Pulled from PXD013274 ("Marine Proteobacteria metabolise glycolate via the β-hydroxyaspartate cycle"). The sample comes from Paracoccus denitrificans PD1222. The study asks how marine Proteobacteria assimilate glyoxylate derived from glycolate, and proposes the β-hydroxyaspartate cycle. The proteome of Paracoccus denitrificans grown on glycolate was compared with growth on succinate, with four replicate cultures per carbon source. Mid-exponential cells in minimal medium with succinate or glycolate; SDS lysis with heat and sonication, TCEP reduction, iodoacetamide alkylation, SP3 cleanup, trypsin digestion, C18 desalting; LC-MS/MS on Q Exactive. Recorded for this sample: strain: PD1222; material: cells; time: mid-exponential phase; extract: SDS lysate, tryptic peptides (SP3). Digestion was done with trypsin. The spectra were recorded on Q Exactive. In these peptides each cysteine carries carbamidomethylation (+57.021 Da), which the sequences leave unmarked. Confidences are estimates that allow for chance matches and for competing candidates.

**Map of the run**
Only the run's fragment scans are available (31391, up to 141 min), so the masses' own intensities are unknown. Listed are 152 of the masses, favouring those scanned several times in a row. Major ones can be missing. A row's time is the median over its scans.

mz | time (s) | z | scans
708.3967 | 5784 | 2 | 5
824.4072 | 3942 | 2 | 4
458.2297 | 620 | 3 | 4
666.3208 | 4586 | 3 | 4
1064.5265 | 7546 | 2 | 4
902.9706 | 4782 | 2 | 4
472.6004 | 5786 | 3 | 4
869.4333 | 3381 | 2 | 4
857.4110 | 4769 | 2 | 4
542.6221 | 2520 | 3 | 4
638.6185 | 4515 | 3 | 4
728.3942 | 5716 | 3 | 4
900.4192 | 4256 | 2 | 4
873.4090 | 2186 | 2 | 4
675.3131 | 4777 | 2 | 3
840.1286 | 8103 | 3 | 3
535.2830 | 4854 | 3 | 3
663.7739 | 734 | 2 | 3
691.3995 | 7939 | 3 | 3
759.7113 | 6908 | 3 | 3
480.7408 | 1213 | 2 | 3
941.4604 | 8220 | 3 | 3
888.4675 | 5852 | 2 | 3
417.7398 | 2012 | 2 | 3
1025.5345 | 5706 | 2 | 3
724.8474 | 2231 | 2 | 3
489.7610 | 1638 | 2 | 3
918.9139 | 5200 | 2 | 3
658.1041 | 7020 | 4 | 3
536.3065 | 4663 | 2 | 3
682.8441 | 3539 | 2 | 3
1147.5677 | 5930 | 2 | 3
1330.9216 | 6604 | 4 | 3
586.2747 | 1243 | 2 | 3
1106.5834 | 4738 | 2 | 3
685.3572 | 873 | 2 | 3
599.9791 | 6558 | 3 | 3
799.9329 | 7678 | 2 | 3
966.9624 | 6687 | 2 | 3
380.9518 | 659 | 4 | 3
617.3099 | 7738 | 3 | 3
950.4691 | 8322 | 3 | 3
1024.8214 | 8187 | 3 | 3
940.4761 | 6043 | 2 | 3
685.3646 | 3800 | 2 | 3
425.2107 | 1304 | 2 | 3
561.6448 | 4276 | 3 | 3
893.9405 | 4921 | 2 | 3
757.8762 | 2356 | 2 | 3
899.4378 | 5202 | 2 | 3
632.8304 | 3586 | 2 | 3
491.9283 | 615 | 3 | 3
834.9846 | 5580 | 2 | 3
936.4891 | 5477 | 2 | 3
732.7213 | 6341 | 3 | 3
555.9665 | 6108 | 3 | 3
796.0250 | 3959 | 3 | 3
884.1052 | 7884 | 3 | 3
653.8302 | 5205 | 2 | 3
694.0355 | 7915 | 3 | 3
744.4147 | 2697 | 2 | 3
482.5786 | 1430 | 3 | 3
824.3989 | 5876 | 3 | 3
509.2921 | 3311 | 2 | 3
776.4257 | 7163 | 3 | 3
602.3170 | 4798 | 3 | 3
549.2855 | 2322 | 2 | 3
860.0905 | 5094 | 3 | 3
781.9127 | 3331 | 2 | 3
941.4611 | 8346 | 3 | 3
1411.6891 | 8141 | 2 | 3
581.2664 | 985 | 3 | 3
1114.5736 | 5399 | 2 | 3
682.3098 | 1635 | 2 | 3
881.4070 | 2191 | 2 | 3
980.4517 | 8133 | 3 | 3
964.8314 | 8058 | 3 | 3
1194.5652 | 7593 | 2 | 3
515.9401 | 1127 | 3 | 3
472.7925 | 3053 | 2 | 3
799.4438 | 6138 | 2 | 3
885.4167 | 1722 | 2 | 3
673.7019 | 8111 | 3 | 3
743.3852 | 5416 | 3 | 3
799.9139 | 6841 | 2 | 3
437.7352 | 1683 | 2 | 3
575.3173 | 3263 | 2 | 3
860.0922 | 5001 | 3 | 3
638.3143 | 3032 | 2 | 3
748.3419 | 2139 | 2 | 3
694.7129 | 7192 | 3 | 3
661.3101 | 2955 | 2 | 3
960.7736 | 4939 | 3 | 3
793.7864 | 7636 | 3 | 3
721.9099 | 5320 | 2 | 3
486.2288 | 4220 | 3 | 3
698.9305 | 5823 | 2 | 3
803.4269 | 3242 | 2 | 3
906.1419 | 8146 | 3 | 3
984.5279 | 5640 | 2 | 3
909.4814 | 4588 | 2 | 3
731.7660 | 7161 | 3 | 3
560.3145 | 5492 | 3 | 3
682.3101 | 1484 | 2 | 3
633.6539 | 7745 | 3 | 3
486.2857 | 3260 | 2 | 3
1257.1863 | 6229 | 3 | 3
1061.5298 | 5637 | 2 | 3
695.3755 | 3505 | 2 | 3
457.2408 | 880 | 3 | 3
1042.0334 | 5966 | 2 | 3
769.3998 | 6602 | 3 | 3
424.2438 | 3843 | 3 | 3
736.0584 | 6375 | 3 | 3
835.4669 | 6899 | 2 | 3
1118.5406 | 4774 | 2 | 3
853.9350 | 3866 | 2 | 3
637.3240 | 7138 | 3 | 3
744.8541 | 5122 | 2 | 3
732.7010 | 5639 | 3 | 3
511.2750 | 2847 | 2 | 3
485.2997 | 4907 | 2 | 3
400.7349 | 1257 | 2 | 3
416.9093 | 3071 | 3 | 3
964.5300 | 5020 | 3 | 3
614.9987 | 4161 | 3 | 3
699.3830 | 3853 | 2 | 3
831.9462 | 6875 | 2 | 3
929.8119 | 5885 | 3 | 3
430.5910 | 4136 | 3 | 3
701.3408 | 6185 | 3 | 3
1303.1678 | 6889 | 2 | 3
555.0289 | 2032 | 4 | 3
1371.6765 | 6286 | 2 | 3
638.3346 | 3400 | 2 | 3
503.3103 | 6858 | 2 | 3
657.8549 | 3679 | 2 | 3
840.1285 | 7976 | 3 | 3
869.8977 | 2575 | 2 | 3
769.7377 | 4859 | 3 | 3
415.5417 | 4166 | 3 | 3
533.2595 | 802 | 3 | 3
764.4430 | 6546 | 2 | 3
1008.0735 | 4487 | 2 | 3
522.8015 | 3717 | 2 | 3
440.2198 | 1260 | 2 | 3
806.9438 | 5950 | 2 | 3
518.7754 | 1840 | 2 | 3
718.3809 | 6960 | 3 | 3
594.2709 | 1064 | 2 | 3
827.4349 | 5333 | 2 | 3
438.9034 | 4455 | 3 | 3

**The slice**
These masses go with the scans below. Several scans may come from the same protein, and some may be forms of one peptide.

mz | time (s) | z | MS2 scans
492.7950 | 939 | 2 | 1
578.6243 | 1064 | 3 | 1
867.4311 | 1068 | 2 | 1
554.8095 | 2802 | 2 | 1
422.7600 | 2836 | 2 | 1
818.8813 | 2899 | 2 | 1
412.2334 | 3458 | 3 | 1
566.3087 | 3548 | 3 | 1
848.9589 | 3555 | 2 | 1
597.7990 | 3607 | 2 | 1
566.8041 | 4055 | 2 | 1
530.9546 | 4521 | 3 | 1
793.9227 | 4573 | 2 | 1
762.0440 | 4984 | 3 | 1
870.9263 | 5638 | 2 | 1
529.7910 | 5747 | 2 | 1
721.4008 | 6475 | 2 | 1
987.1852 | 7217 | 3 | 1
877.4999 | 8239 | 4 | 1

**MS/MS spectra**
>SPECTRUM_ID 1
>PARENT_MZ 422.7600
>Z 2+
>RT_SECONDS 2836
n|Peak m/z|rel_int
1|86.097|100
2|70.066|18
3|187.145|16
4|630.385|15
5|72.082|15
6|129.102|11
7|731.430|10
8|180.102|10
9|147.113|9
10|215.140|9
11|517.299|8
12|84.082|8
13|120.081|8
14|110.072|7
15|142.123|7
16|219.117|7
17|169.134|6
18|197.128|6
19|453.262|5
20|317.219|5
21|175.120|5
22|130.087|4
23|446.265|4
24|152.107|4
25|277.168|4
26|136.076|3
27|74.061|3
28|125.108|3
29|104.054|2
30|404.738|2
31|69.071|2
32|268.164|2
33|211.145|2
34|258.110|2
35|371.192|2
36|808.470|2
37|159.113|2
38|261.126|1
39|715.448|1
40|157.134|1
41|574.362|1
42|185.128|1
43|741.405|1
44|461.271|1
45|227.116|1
Proposed sequence: LTLAEGLK
Reliability: very high, 99%
Source protein: Transcriptional regulator, IclR family (Pden_4280, A1BA00)
Peak annotations: 147.113 y1, 317.219 y3, 446.265 y4, 517.299 y5, 630.385 y6, 731.430 y7, 215.140 b2, 129.102 y1-H2O, 130.087 y1-NH3, 197.128 b2-H2O, 187.145 a2, 157.134 internal-LA-CO, 185.128 internal-LA, 258.110 internal-AEG, 371.192 internal-LAEG, 74.061 immonium T, 84.082 immonium K-NH3, 86.097 immonium L/I

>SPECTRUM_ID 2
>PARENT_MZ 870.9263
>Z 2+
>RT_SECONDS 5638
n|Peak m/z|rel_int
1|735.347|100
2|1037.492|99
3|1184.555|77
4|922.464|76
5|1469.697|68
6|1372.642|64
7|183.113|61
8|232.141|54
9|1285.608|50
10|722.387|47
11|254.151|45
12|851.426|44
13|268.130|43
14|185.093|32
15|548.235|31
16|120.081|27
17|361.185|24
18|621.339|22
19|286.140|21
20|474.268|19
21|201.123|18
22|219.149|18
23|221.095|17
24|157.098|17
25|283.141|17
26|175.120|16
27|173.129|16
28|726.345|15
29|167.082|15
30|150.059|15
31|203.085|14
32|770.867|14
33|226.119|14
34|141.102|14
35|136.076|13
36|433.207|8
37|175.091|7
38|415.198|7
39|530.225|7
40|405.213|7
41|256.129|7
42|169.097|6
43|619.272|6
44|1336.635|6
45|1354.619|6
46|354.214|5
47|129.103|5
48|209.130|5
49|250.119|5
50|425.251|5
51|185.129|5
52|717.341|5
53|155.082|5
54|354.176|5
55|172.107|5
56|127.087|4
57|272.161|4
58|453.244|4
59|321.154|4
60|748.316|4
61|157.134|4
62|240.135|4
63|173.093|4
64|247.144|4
Proposed sequence: LSAPSTFDAETFLEGR
Reliability: very high, 99%
Source protein: Trk system potassium uptake protein TrkA (Pden_4126, A1B9J6)
Peak annotations: 175.120 y1, 232.141 y2, 361.185 y3, 474.268 y4, 621.339 y5, 722.387 y6, 851.426 y7, 922.464 y8, 1037.492 y9, 1184.555 y10, 1285.608 y11, 1372.642 y12, 1469.697 y13, 735.347 y13^2, 770.867 y14^2, 201.123 b2, 272.161 b3, 1354.619 y12-H2O, 726.345 y13-H2O^2, 183.113 b2-H2O, 254.151 b3-H2O, 173.129 a2, 141.102 internal-AP-CO, 157.098 internal-PS-CO, 167.082 internal-PS-H2O, 169.097 internal-AP, 185.093 internal-PS, 256.129 internal-SAP, 268.130 internal-PST-H2O, 286.140 internal-PST, 433.207 internal-PSTF, 548.235 internal-PSTFD, 619.272 internal-PSTFDA, 120.081 immonium F

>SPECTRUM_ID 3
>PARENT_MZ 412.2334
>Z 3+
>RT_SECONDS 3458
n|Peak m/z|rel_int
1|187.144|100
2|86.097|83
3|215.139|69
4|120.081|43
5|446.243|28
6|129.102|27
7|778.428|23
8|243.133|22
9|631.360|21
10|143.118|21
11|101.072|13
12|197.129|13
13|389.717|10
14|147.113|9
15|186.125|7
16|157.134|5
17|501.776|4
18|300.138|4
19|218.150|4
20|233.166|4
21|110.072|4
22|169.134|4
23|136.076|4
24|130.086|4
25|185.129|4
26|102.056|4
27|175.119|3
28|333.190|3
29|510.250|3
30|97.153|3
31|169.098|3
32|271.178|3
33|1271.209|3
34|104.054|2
Proposed sequence: TLEIFGKPMAK
Reliability: very high, 99%
Source protein: Trk system potassium uptake protein TrkA (Pden_4126, A1B9J6)
Peak annotations: 147.113 y1, 218.150 y2, 446.243 y4, 631.360 y6, 778.428 y7, 389.717 y7^2, 215.139 b2, 129.102 y1-H2O, 130.086 y1-NH3, 501.776 y9-H2O^2, 197.129 b2-H2O, 187.144 a2, 186.125 internal-GK, 243.133 internal-LE, 300.138 internal-PMA, 333.190 internal-FGK, 86.097 immonium L/I, 102.056 immonium E, 104.054 immonium M, 120.081 immonium F

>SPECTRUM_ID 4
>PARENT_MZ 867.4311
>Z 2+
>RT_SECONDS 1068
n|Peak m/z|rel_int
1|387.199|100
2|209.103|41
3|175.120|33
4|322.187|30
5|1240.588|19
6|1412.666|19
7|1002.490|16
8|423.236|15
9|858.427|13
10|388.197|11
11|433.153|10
Proposed sequence: AHLTAHTGQTITDPDR
Reliability: high, 90%
Source protein: Transcriptional regulator, IclR family (Pden_4280, A1BA00)
Peak annotations: 175.120 y1, 387.199 y3, 1002.490 y9, 1240.588 y11, 1412.666 y13, 209.103 b2, 322.187 b3, 423.236 b4, 858.427 p-H2O^2

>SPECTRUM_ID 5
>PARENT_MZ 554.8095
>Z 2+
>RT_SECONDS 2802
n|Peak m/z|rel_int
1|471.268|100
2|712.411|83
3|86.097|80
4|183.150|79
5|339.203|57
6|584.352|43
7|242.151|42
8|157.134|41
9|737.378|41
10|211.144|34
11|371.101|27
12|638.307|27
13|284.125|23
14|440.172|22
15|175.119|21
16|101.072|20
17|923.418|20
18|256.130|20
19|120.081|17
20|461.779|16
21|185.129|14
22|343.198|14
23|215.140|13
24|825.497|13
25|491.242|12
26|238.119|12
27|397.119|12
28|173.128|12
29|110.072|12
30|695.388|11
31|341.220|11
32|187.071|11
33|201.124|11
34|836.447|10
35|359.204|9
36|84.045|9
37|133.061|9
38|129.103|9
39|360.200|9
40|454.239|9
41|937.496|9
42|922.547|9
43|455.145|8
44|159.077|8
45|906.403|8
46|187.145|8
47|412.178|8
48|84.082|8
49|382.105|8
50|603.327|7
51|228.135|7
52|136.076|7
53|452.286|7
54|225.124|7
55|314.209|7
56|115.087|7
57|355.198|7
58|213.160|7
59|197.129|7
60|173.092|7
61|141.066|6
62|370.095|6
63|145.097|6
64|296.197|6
Proposed sequence: ADPIQIPAGAR
Reliability: very high, 99%
Source protein: Copper chaperone PCu(A)C (Pden_0519, A1AZD7)
Peak annotations: 175.119 y1, 471.268 y5, 584.352 y6, 712.411 y7, 825.497 y8, 922.547 y9, 461.779 y9^2, 187.071 b2, 284.125 b3, 454.239 y5-NH3, 695.388 y7-NH3, 159.077 a2, 256.130 a3, 339.203 internal-PIQ, 452.286 internal-PIQI, 84.045 immonium Q-NH3, 86.097 immonium L/I, 101.072 immonium Q

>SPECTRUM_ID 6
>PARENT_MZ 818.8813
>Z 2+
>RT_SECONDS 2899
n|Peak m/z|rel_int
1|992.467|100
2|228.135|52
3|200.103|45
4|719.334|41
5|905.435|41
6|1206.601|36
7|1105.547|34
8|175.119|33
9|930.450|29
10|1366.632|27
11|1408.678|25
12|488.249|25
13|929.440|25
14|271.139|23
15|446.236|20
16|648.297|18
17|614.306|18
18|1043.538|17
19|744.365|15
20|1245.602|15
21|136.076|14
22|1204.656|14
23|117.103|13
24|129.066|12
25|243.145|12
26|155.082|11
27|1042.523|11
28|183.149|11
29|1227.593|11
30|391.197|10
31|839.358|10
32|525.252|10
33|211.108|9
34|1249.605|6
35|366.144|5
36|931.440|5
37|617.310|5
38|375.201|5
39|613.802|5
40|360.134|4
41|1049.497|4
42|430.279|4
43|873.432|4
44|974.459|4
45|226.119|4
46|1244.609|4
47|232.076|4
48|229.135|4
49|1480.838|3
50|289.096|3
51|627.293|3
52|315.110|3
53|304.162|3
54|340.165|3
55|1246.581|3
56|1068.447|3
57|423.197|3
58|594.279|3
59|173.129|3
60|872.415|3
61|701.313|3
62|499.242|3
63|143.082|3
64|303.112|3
Proposed sequence: GAAACTLSSVASDAAER
Reliability: very high, 99%
Source protein: Copper chaperone PCu(A)C (Pden_0519, A1AZD7)
Peak annotations: 175.119 y1, 304.162 y2, 375.201 y3, 446.236 y4, 648.297 y6, 719.334 y7, 905.435 y9, 992.467 y10, 1105.547 y11, 1206.601 y12, 1366.632 y13, 129.066 b2, 200.103 b3, 271.139 b4, 974.459 y10-H2O, 627.293 b7-H2O, 243.145 a4, 143.082 internal-AA, 232.076 internal-AC, 303.112 internal-AAC

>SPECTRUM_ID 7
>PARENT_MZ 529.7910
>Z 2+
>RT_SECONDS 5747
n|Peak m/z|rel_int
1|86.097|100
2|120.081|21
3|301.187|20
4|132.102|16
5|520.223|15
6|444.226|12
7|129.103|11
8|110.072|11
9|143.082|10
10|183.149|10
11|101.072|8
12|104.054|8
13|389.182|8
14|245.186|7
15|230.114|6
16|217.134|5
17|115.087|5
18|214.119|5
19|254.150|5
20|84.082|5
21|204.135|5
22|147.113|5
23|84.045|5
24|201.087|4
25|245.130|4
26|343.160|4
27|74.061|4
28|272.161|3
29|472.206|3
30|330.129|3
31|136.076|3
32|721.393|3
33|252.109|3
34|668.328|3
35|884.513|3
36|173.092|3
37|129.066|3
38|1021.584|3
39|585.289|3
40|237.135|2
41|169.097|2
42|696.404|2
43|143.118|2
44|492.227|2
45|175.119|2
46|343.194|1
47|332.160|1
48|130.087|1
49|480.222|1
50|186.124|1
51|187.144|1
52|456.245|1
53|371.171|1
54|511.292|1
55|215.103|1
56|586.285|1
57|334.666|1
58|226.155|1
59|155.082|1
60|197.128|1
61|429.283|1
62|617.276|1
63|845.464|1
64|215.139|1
Proposed sequence: AAAEELTQLI
Reliability: very high, 99%
Source protein: Transcriptional regulator, IclR family (Pden_4280, A1BA00)
Peak annotations: 132.102 y1, 245.186 y2, 845.464 y7, 143.082 b2, 214.119 b3, 343.160 b4, 472.206 b5, 585.289 b6, 668.328 b7-H2O, 115.087 a2, 186.124 a3, 173.092 internal-AE-CO, 187.144 internal-LT-CO, 197.128 internal-LT-H2O, 201.087 internal-AE, 215.139 internal-LT, 230.114 internal-TQ, 330.129 internal-AEE, 74.061 immonium T, 84.045 immonium E-H2O, 86.097 immonium L/I, 101.072 immonium Q

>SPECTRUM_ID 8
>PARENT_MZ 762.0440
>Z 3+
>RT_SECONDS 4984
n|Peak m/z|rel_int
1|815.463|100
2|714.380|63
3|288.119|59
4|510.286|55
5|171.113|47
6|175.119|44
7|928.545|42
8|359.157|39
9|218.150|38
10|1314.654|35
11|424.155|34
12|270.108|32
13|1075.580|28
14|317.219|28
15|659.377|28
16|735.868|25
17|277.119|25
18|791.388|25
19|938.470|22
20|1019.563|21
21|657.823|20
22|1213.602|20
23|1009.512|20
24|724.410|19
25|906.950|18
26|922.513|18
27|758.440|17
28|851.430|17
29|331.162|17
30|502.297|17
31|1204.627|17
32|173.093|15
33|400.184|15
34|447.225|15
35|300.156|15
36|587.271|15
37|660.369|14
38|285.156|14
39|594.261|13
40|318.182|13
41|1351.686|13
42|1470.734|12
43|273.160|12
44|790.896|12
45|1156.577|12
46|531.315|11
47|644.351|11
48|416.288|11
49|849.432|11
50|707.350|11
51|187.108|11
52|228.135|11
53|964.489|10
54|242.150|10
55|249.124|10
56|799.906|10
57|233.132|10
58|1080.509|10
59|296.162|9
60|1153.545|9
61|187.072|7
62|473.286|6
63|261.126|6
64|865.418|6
Proposed sequence: ATDALDVQGVTGFASHPDVLDR
Reliability: very high, 99%
Source protein: Trk system potassium uptake protein TrkA (Pden_4126, A1B9J6)
Peak annotations: 175.119 y1, 502.297 y4, 714.380 y6, 851.430 y7, 938.470 y8, 1009.512 y9, 1156.577 y10, 1213.602 y11, 1314.654 y12, 657.823 y12^2, 707.350 y13^2, 1470.734 y14, 735.868 y14^2, 799.906 y15^2, 849.432 y16^2, 906.950 y17^2, 173.093 b2, 288.119 b3, 359.157 b4, 587.271 b6, 300.156 y5-H2O^2, 790.896 y15-H2O^2, 791.388 y15-NH3^2, 270.108 b3-H2O, 331.162 a4, 187.072 internal-DA, 228.135 internal-VQ, 285.156 internal-VQG, 400.184 internal-DVQG
Likely also present: AVFEM[+15.9949]LGVQDVVAK/2 at m/z 761.40, with 171.113 b2, 218.150 y2, 317.219 y3, 318.182 b3, 416.288 y4, 447.225 b4, 531.315 y5, 594.261 b5, 659.377 y6, 758.440 y7, 815.463 y8, 928.545 y9, 1075.580 y10, 1204.627 y11, 1351.686 y12

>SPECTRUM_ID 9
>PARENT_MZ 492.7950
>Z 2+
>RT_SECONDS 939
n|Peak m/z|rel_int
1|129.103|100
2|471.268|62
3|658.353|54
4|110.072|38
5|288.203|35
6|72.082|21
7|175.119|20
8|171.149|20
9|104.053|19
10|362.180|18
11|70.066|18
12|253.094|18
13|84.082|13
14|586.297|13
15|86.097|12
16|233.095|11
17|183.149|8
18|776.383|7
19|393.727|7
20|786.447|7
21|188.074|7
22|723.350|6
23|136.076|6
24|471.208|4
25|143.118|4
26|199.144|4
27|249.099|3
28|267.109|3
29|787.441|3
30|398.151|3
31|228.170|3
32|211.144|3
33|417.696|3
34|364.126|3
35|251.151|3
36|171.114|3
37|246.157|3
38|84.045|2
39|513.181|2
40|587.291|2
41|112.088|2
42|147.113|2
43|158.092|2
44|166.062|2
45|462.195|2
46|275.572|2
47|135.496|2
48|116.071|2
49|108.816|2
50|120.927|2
Proposed sequence: VVKPTGDLR
Reliability: low, 50%
Other possibilities: anything else (low, 50%)
Source protein: Trk system potassium uptake protein TrkA (Pden_4126, A1B9J6), if the peptide is right
Peak annotations: 175.119 y1, 288.203 y2, 658.353 y6, 786.447 y7, 393.727 y7^2, 199.144 b2, 158.092 y1-NH3, 171.149 a2, 70.066 immonium P, 72.082 immonium V, 84.082 immonium K-NH3, 86.097 immonium L/I, 112.088 immonium R-NH3

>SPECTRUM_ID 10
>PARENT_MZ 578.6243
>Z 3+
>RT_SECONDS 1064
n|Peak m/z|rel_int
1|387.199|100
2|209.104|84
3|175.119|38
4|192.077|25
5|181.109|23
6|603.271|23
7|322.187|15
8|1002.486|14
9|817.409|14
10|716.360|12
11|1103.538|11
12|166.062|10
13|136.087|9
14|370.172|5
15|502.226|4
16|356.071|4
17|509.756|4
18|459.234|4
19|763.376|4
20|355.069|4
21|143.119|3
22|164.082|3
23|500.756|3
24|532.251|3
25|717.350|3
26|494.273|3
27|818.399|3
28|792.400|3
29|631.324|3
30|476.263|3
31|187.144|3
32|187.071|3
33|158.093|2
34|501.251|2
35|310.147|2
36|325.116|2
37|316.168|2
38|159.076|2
The same neutral mass as scan 4, at another charge and at about the same time. Shared peaks include that scan's b2, b3, y1, y3 and y9.
Proposed sequence: AHLTAHTGQTITDPDR
Reliability: very high, 99%
Source protein: Transcriptional regulator, IclR family (Pden_4280, A1BA00)
Peak annotations: 175.119 y1, 387.199 y3, 502.226 y4, 603.271 y5, 716.360 y6, 817.409 y7, 1002.486 y9, 1103.538 y10, 763.376 y14^2, 209.104 b2, 322.187 b3, 494.273 b5, 316.168 b6^2, 459.234 b9^2, 509.756 b10^2, 158.093 y1-NH3, 370.172 y3-NH3, 476.263 b5-H2O, 500.756 b10-H2O^2, 181.109 a2, 159.076 internal-TG

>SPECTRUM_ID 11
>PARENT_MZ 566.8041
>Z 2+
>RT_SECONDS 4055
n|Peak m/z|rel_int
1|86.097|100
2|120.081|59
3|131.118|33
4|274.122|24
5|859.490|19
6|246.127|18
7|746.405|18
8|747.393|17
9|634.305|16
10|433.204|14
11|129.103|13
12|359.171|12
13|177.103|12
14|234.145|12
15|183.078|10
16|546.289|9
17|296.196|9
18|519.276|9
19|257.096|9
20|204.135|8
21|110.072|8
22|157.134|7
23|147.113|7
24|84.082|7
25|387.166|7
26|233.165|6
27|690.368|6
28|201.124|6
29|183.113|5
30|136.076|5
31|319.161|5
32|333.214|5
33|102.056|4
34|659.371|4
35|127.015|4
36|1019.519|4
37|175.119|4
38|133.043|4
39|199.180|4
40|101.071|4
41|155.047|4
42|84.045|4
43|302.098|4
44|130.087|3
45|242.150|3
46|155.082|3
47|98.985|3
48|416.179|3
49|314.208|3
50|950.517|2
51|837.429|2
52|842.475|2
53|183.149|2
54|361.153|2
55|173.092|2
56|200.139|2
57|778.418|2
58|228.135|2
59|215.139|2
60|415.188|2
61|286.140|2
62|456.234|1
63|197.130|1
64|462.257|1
Proposed sequence: LCLSLINDGK
Reliability: very high, 99%
Source protein: Transcriptional regulator, IclR family (Pden_4280, A1BA00)
Peak annotations: 147.113 y1, 204.135 y2, 319.161 y3, 433.204 y4, 546.289 y5, 659.371 y6, 746.405 y7, 859.490 y8, 1019.519 y9, 274.122 b2, 129.103 y1-H2O, 130.087 y1-NH3, 416.179 y4-NH3, 246.127 a2, 183.113 internal-LS-H2O, 200.139 internal-IN-CO, 201.124 internal-LS, 228.135 internal-IN, 296.196 internal-LSL-H2O, 314.208 internal-LSL, 361.153 internal-CLS, 84.082 immonium K-NH3, 86.097 immonium L/I, 133.043 immonium C(cam)

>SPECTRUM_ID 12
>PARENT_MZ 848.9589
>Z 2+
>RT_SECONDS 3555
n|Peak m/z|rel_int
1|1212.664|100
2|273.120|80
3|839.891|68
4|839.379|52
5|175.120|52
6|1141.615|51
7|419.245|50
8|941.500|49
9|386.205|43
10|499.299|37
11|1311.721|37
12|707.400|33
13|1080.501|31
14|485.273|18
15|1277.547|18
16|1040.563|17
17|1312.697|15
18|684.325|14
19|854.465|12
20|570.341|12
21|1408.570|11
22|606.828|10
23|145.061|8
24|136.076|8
Proposed sequence: SGQLVATVSFHAPVQR
Reliability: very high, 99%
Source protein: Transcriptional regulator, IclR family (Pden_4280, A1BA00)
Peak annotations: 175.120 y1, 499.299 y4, 570.341 y5, 707.400 y6, 854.465 y7, 941.500 y8, 1040.563 y9, 1141.615 y10, 1212.664 y11, 606.828 y11^2, 1311.721 y12, 145.061 b2, 273.120 b3, 386.205 b4, 485.273 b5

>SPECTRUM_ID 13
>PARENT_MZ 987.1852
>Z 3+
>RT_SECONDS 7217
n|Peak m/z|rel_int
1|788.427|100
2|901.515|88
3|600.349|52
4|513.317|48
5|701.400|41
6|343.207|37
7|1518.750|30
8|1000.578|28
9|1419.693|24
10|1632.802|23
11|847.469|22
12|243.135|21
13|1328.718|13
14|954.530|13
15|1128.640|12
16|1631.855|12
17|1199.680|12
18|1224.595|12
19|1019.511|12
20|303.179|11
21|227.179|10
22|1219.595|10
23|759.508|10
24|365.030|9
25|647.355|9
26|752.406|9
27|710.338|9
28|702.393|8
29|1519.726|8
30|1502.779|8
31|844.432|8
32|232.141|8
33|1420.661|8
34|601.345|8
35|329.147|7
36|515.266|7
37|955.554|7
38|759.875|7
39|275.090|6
Proposed sequence: VRDIYSIGDAEAEVIEAQVLSTSPIAGR
Reliability: very high, 99%
Source protein: Trk system potassium uptake protein TrkA (Pden_4126, A1B9J6)
Peak annotations: 232.141 y2, 303.179 y3, 513.317 y5, 600.349 y6, 701.400 y7, 788.427 y8, 901.515 y9, 1000.578 y10, 1128.640 y11, 1199.680 y12, 1328.718 y13, 647.355 b5, 847.469 b7, 1019.511 b9, 1219.595 b11, 1419.693 b13, 710.338 b13^2, 1518.750 b14, 759.875 b14^2, 1631.855 b15, 343.207 a3, 243.135 internal-IE, 329.147 internal-EAQ

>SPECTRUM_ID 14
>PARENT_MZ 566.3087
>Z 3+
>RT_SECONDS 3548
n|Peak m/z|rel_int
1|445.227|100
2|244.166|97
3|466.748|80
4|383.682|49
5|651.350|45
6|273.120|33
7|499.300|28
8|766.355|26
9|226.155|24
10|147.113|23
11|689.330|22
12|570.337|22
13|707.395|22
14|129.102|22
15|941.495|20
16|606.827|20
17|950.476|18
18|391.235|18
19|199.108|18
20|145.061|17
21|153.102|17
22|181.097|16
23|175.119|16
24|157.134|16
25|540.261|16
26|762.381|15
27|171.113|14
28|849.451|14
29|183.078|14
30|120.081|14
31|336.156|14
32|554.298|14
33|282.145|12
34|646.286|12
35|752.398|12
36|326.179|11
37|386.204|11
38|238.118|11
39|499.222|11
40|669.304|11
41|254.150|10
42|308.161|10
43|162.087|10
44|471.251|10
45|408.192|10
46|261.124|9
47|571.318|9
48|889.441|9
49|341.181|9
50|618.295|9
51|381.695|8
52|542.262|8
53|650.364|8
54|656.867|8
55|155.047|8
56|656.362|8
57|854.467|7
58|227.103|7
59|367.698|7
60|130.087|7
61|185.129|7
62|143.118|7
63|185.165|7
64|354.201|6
The same neutral mass as scan 12, at another charge and at about the same time. Recurring here: that scan's b4, y1, y4, y5, y6, y7, y8 and y11^2.
Proposed sequence: SGQLVATVSFHAPVQR
Reliability: very high, 99%
Source protein: Transcriptional regulator, IclR family (Pden_4280, A1BA00)
Peak annotations: 175.119 y1, 499.300 y4, 570.337 y5, 707.395 y6, 354.201 y6^2, 854.467 y7, 941.495 y8, 471.251 y8^2, 606.827 y11^2, 656.362 y12^2, 145.061 b2, 273.120 b3, 386.204 b4, 120.081 immonium F, 656.867 y12^2+i

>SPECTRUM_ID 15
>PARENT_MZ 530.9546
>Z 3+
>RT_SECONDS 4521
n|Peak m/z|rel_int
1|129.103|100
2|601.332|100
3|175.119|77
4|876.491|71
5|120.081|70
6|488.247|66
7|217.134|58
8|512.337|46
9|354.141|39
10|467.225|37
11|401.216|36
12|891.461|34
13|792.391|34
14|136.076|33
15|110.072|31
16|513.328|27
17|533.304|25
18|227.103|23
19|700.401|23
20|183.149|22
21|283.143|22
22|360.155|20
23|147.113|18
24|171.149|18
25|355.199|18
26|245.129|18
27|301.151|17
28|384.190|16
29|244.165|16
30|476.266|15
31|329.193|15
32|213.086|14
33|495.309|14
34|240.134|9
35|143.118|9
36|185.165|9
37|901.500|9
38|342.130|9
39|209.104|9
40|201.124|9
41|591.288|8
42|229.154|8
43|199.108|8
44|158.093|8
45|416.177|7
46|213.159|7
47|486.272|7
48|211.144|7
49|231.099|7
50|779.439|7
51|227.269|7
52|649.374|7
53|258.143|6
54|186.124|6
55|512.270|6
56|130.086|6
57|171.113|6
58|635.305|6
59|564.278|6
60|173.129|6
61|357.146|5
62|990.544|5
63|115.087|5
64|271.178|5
Proposed sequence: TDHLPIDVVISPER
Reliability: very high, 99%
Source protein: Trk system potassium uptake protein TrkA (Pden_4126, A1B9J6)
Peak annotations: 175.119 y1, 401.216 y3, 488.247 y4, 601.332 y5, 700.401 y6, 354.141 b3, 467.225 b4, 564.278 b5, 792.391 b7, 891.461 b8, 158.093 y1-NH3, 384.190 y3-NH3, 110.072 immonium H

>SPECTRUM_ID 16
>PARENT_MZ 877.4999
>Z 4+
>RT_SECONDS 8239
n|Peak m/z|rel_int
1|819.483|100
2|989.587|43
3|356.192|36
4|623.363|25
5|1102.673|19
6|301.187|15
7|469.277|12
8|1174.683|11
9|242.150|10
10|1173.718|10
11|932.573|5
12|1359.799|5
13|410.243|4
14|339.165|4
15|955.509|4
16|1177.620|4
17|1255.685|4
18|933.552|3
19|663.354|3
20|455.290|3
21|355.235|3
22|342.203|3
Proposed sequence: NLQILEVLASEGRPLTATEINAALGLPVPTIHR
Reliability: high, 90%
Source protein: Transcriptional regulator, IclR family (Pden_4280, A1BA00)
Peak annotations: 623.363 y5, 819.483 y7, 410.243 y7^2, 932.573 y8, 989.587 y9, 1102.673 y10, 1173.718 y11, 356.192 b3, 469.277 b4, 339.165 b3-NH3, 242.150 internal-LQ, 342.203 internal-LEV, 355.235 internal-LQI

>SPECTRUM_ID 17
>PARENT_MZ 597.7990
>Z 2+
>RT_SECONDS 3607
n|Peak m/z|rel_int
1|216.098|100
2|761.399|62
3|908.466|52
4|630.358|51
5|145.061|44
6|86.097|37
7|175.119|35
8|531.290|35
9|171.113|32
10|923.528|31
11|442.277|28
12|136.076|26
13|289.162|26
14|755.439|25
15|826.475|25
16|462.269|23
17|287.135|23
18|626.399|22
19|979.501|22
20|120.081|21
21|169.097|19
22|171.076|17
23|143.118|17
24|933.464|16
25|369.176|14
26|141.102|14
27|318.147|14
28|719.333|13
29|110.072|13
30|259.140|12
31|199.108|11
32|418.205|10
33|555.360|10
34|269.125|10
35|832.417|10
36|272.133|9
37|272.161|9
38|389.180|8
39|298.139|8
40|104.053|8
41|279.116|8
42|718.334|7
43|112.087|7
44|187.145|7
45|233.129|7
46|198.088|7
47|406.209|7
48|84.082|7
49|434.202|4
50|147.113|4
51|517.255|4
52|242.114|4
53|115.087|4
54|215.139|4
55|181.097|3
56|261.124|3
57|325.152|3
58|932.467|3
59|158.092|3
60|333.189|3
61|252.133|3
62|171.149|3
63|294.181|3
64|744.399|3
Proposed sequence: SGAAFMVIENR
Reliability: very high, 99%
Source protein: Copper chaperone PCu(A)C (Pden_0519, A1AZD7)
Peak annotations: 175.119 y1, 289.162 y2, 418.205 y3, 531.290 y4, 630.358 y5, 761.399 y6, 908.466 y7, 979.501 y8, 145.061 b2, 216.098 b3, 287.135 b4, 434.202 b5, 158.092 y1-NH3, 272.133 y2-NH3, 198.088 b3-H2O, 269.125 b4-H2O, 259.140 a4, 406.209 a5, 279.116 internal-FM, 86.097 immonium L/I, 104.053 immonium M, 112.087 immonium R-NH3, 120.081 immonium F

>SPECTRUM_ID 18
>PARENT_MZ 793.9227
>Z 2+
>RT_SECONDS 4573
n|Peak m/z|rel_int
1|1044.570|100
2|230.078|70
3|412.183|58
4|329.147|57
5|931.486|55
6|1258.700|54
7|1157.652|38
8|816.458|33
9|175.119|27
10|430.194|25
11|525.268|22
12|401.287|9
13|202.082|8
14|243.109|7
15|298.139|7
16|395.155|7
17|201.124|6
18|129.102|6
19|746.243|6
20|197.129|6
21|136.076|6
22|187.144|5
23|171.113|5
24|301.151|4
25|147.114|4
Proposed sequence: NDVTIIDTNAELIR
Reliability: very high, 99%
Source protein: Trk system potassium uptake protein TrkA (Pden_4126, A1B9J6)
Peak annotations: 175.119 y1, 401.287 y3, 816.458 y7, 931.486 y8, 1044.570 y9, 1157.652 y10, 1258.700 y11, 230.078 b2, 329.147 b3, 430.194 b4, 412.183 b4-H2O, 525.268 b5-H2O, 202.082 a2, 301.151 a3, 201.124 internal-VT

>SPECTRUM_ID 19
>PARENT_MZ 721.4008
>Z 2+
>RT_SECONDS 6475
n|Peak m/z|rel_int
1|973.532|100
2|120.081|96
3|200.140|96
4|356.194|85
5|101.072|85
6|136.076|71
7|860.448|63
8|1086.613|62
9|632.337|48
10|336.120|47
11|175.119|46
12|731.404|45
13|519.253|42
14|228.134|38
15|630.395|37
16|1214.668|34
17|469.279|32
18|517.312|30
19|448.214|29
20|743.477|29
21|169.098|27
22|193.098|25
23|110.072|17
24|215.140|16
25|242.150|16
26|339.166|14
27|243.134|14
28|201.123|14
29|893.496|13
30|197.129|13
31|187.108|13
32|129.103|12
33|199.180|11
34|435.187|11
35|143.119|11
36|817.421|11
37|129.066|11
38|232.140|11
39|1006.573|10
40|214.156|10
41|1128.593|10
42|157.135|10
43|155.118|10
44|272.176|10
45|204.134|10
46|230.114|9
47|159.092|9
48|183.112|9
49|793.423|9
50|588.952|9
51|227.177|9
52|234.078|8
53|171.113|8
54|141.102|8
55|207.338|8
Proposed sequence: NLQILEVLASEGR
Reliability: high, 90%
Source protein: Transcriptional regulator, IclR family (Pden_4280, A1BA00)
Peak annotations: 175.119 y1, 232.140 y2, 448.214 y4, 519.253 y5, 632.337 y6, 731.404 y7, 860.448 y8, 973.532 y9, 1086.613 y10, 1214.668 y11, 228.134 b2, 356.194 b3, 469.279 b4, 339.166 b3-NH3, 200.140 a2, 199.180 internal-IL-CO, 214.156 internal-LQ-CO, 215.140 internal-LE-CO, 227.177 internal-IL, 242.150 internal-LQ, 243.134 internal-LE, 101.072 immonium Q

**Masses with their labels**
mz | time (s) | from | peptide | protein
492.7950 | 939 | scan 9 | VVKPTGDLR (uncertain) | Trk system potassium uptake protein TrkA (A1B9J6), if the peptide is right
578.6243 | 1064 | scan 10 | AHLTAHTGQTITDPDR | Transcriptional regulator, IclR family (A1BA00)
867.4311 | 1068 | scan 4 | AHLTAHTGQTITDPDR | Transcriptional regulator, IclR family (A1BA00)
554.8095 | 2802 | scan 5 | ADPIQIPAGAR | Copper chaperone PCu(A)C (A1AZD7)
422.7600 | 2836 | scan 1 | LTLAEGLK | Transcriptional regulator, IclR family (A1BA00)
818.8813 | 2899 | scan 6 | GAAACTLSSVASDAAER | Copper chaperone PCu(A)C (A1AZD7)
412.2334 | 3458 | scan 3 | TLEIFGKPMAK | Trk system potassium uptake protein TrkA (A1B9J6)
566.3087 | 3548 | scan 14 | SGQLVATVSFHAPVQR | Transcriptional regulator, IclR family (A1BA00)
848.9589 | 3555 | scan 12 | SGQLVATVSFHAPVQR | Transcriptional regulator, IclR family (A1BA00)
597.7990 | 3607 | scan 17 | SGAAFMVIENR | Copper chaperone PCu(A)C (A1AZD7)
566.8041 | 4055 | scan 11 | LCLSLINDGK | Transcriptional regulator, IclR family (A1BA00)
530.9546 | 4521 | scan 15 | TDHLPIDVVISPER | Trk system potassium uptake protein TrkA (A1B9J6)
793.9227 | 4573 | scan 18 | NDVTIIDTNAELIR | Trk system potassium uptake protein TrkA (A1B9J6)
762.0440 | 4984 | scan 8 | ATDALDVQGVTGFASHPDVLDR | Trk system potassium uptake protein TrkA (A1B9J6)
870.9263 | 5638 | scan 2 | LSAPSTFDAETFLEGR | Trk system potassium uptake protein TrkA (A1B9J6)
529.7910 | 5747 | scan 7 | AAAEELTQLI | Transcriptional regulator, IclR family (A1BA00)
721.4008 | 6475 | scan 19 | NLQILEVLASEGR | Transcriptional regulator, IclR family (A1BA00)
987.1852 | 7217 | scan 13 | VRDIYSIGDAEAEVIEAQVLSTSPIAGR | Trk system potassium uptake protein TrkA (A1B9J6)
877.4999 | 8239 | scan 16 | NLQILEVLASEGRPLTATEINAALGLPVPTIHR | Transcriptional regulator, IclR family (A1BA00)

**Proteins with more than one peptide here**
- Scans 1, 4, 7, 10, 11, 12, 14, 16 and 19: 7 peptides of Transcriptional regulator, IclR family (Pden_4280, A1BA00). These scans cover residues 16-48, 148-157, 165-180, 215-238 and 245-254 of its 254 residues.
- Scans 2, 3, 8, 13, 15 and 18: 6 peptides of Trk system potassium uptake protein TrkA (Pden_4126, A1B9J6). These scans cover residues 24-37, 39-60, 115-128, 138-153, 222-232 and 371-398 of its 458 residues. Scan 9 may belong here too.
- Scans 5, 6 and 17: 3 peptides of Copper chaperone PCu(A)C (Pden_0519, A1AZD7). These scans cover residues 66-93 and 111-121 of its 174 residues.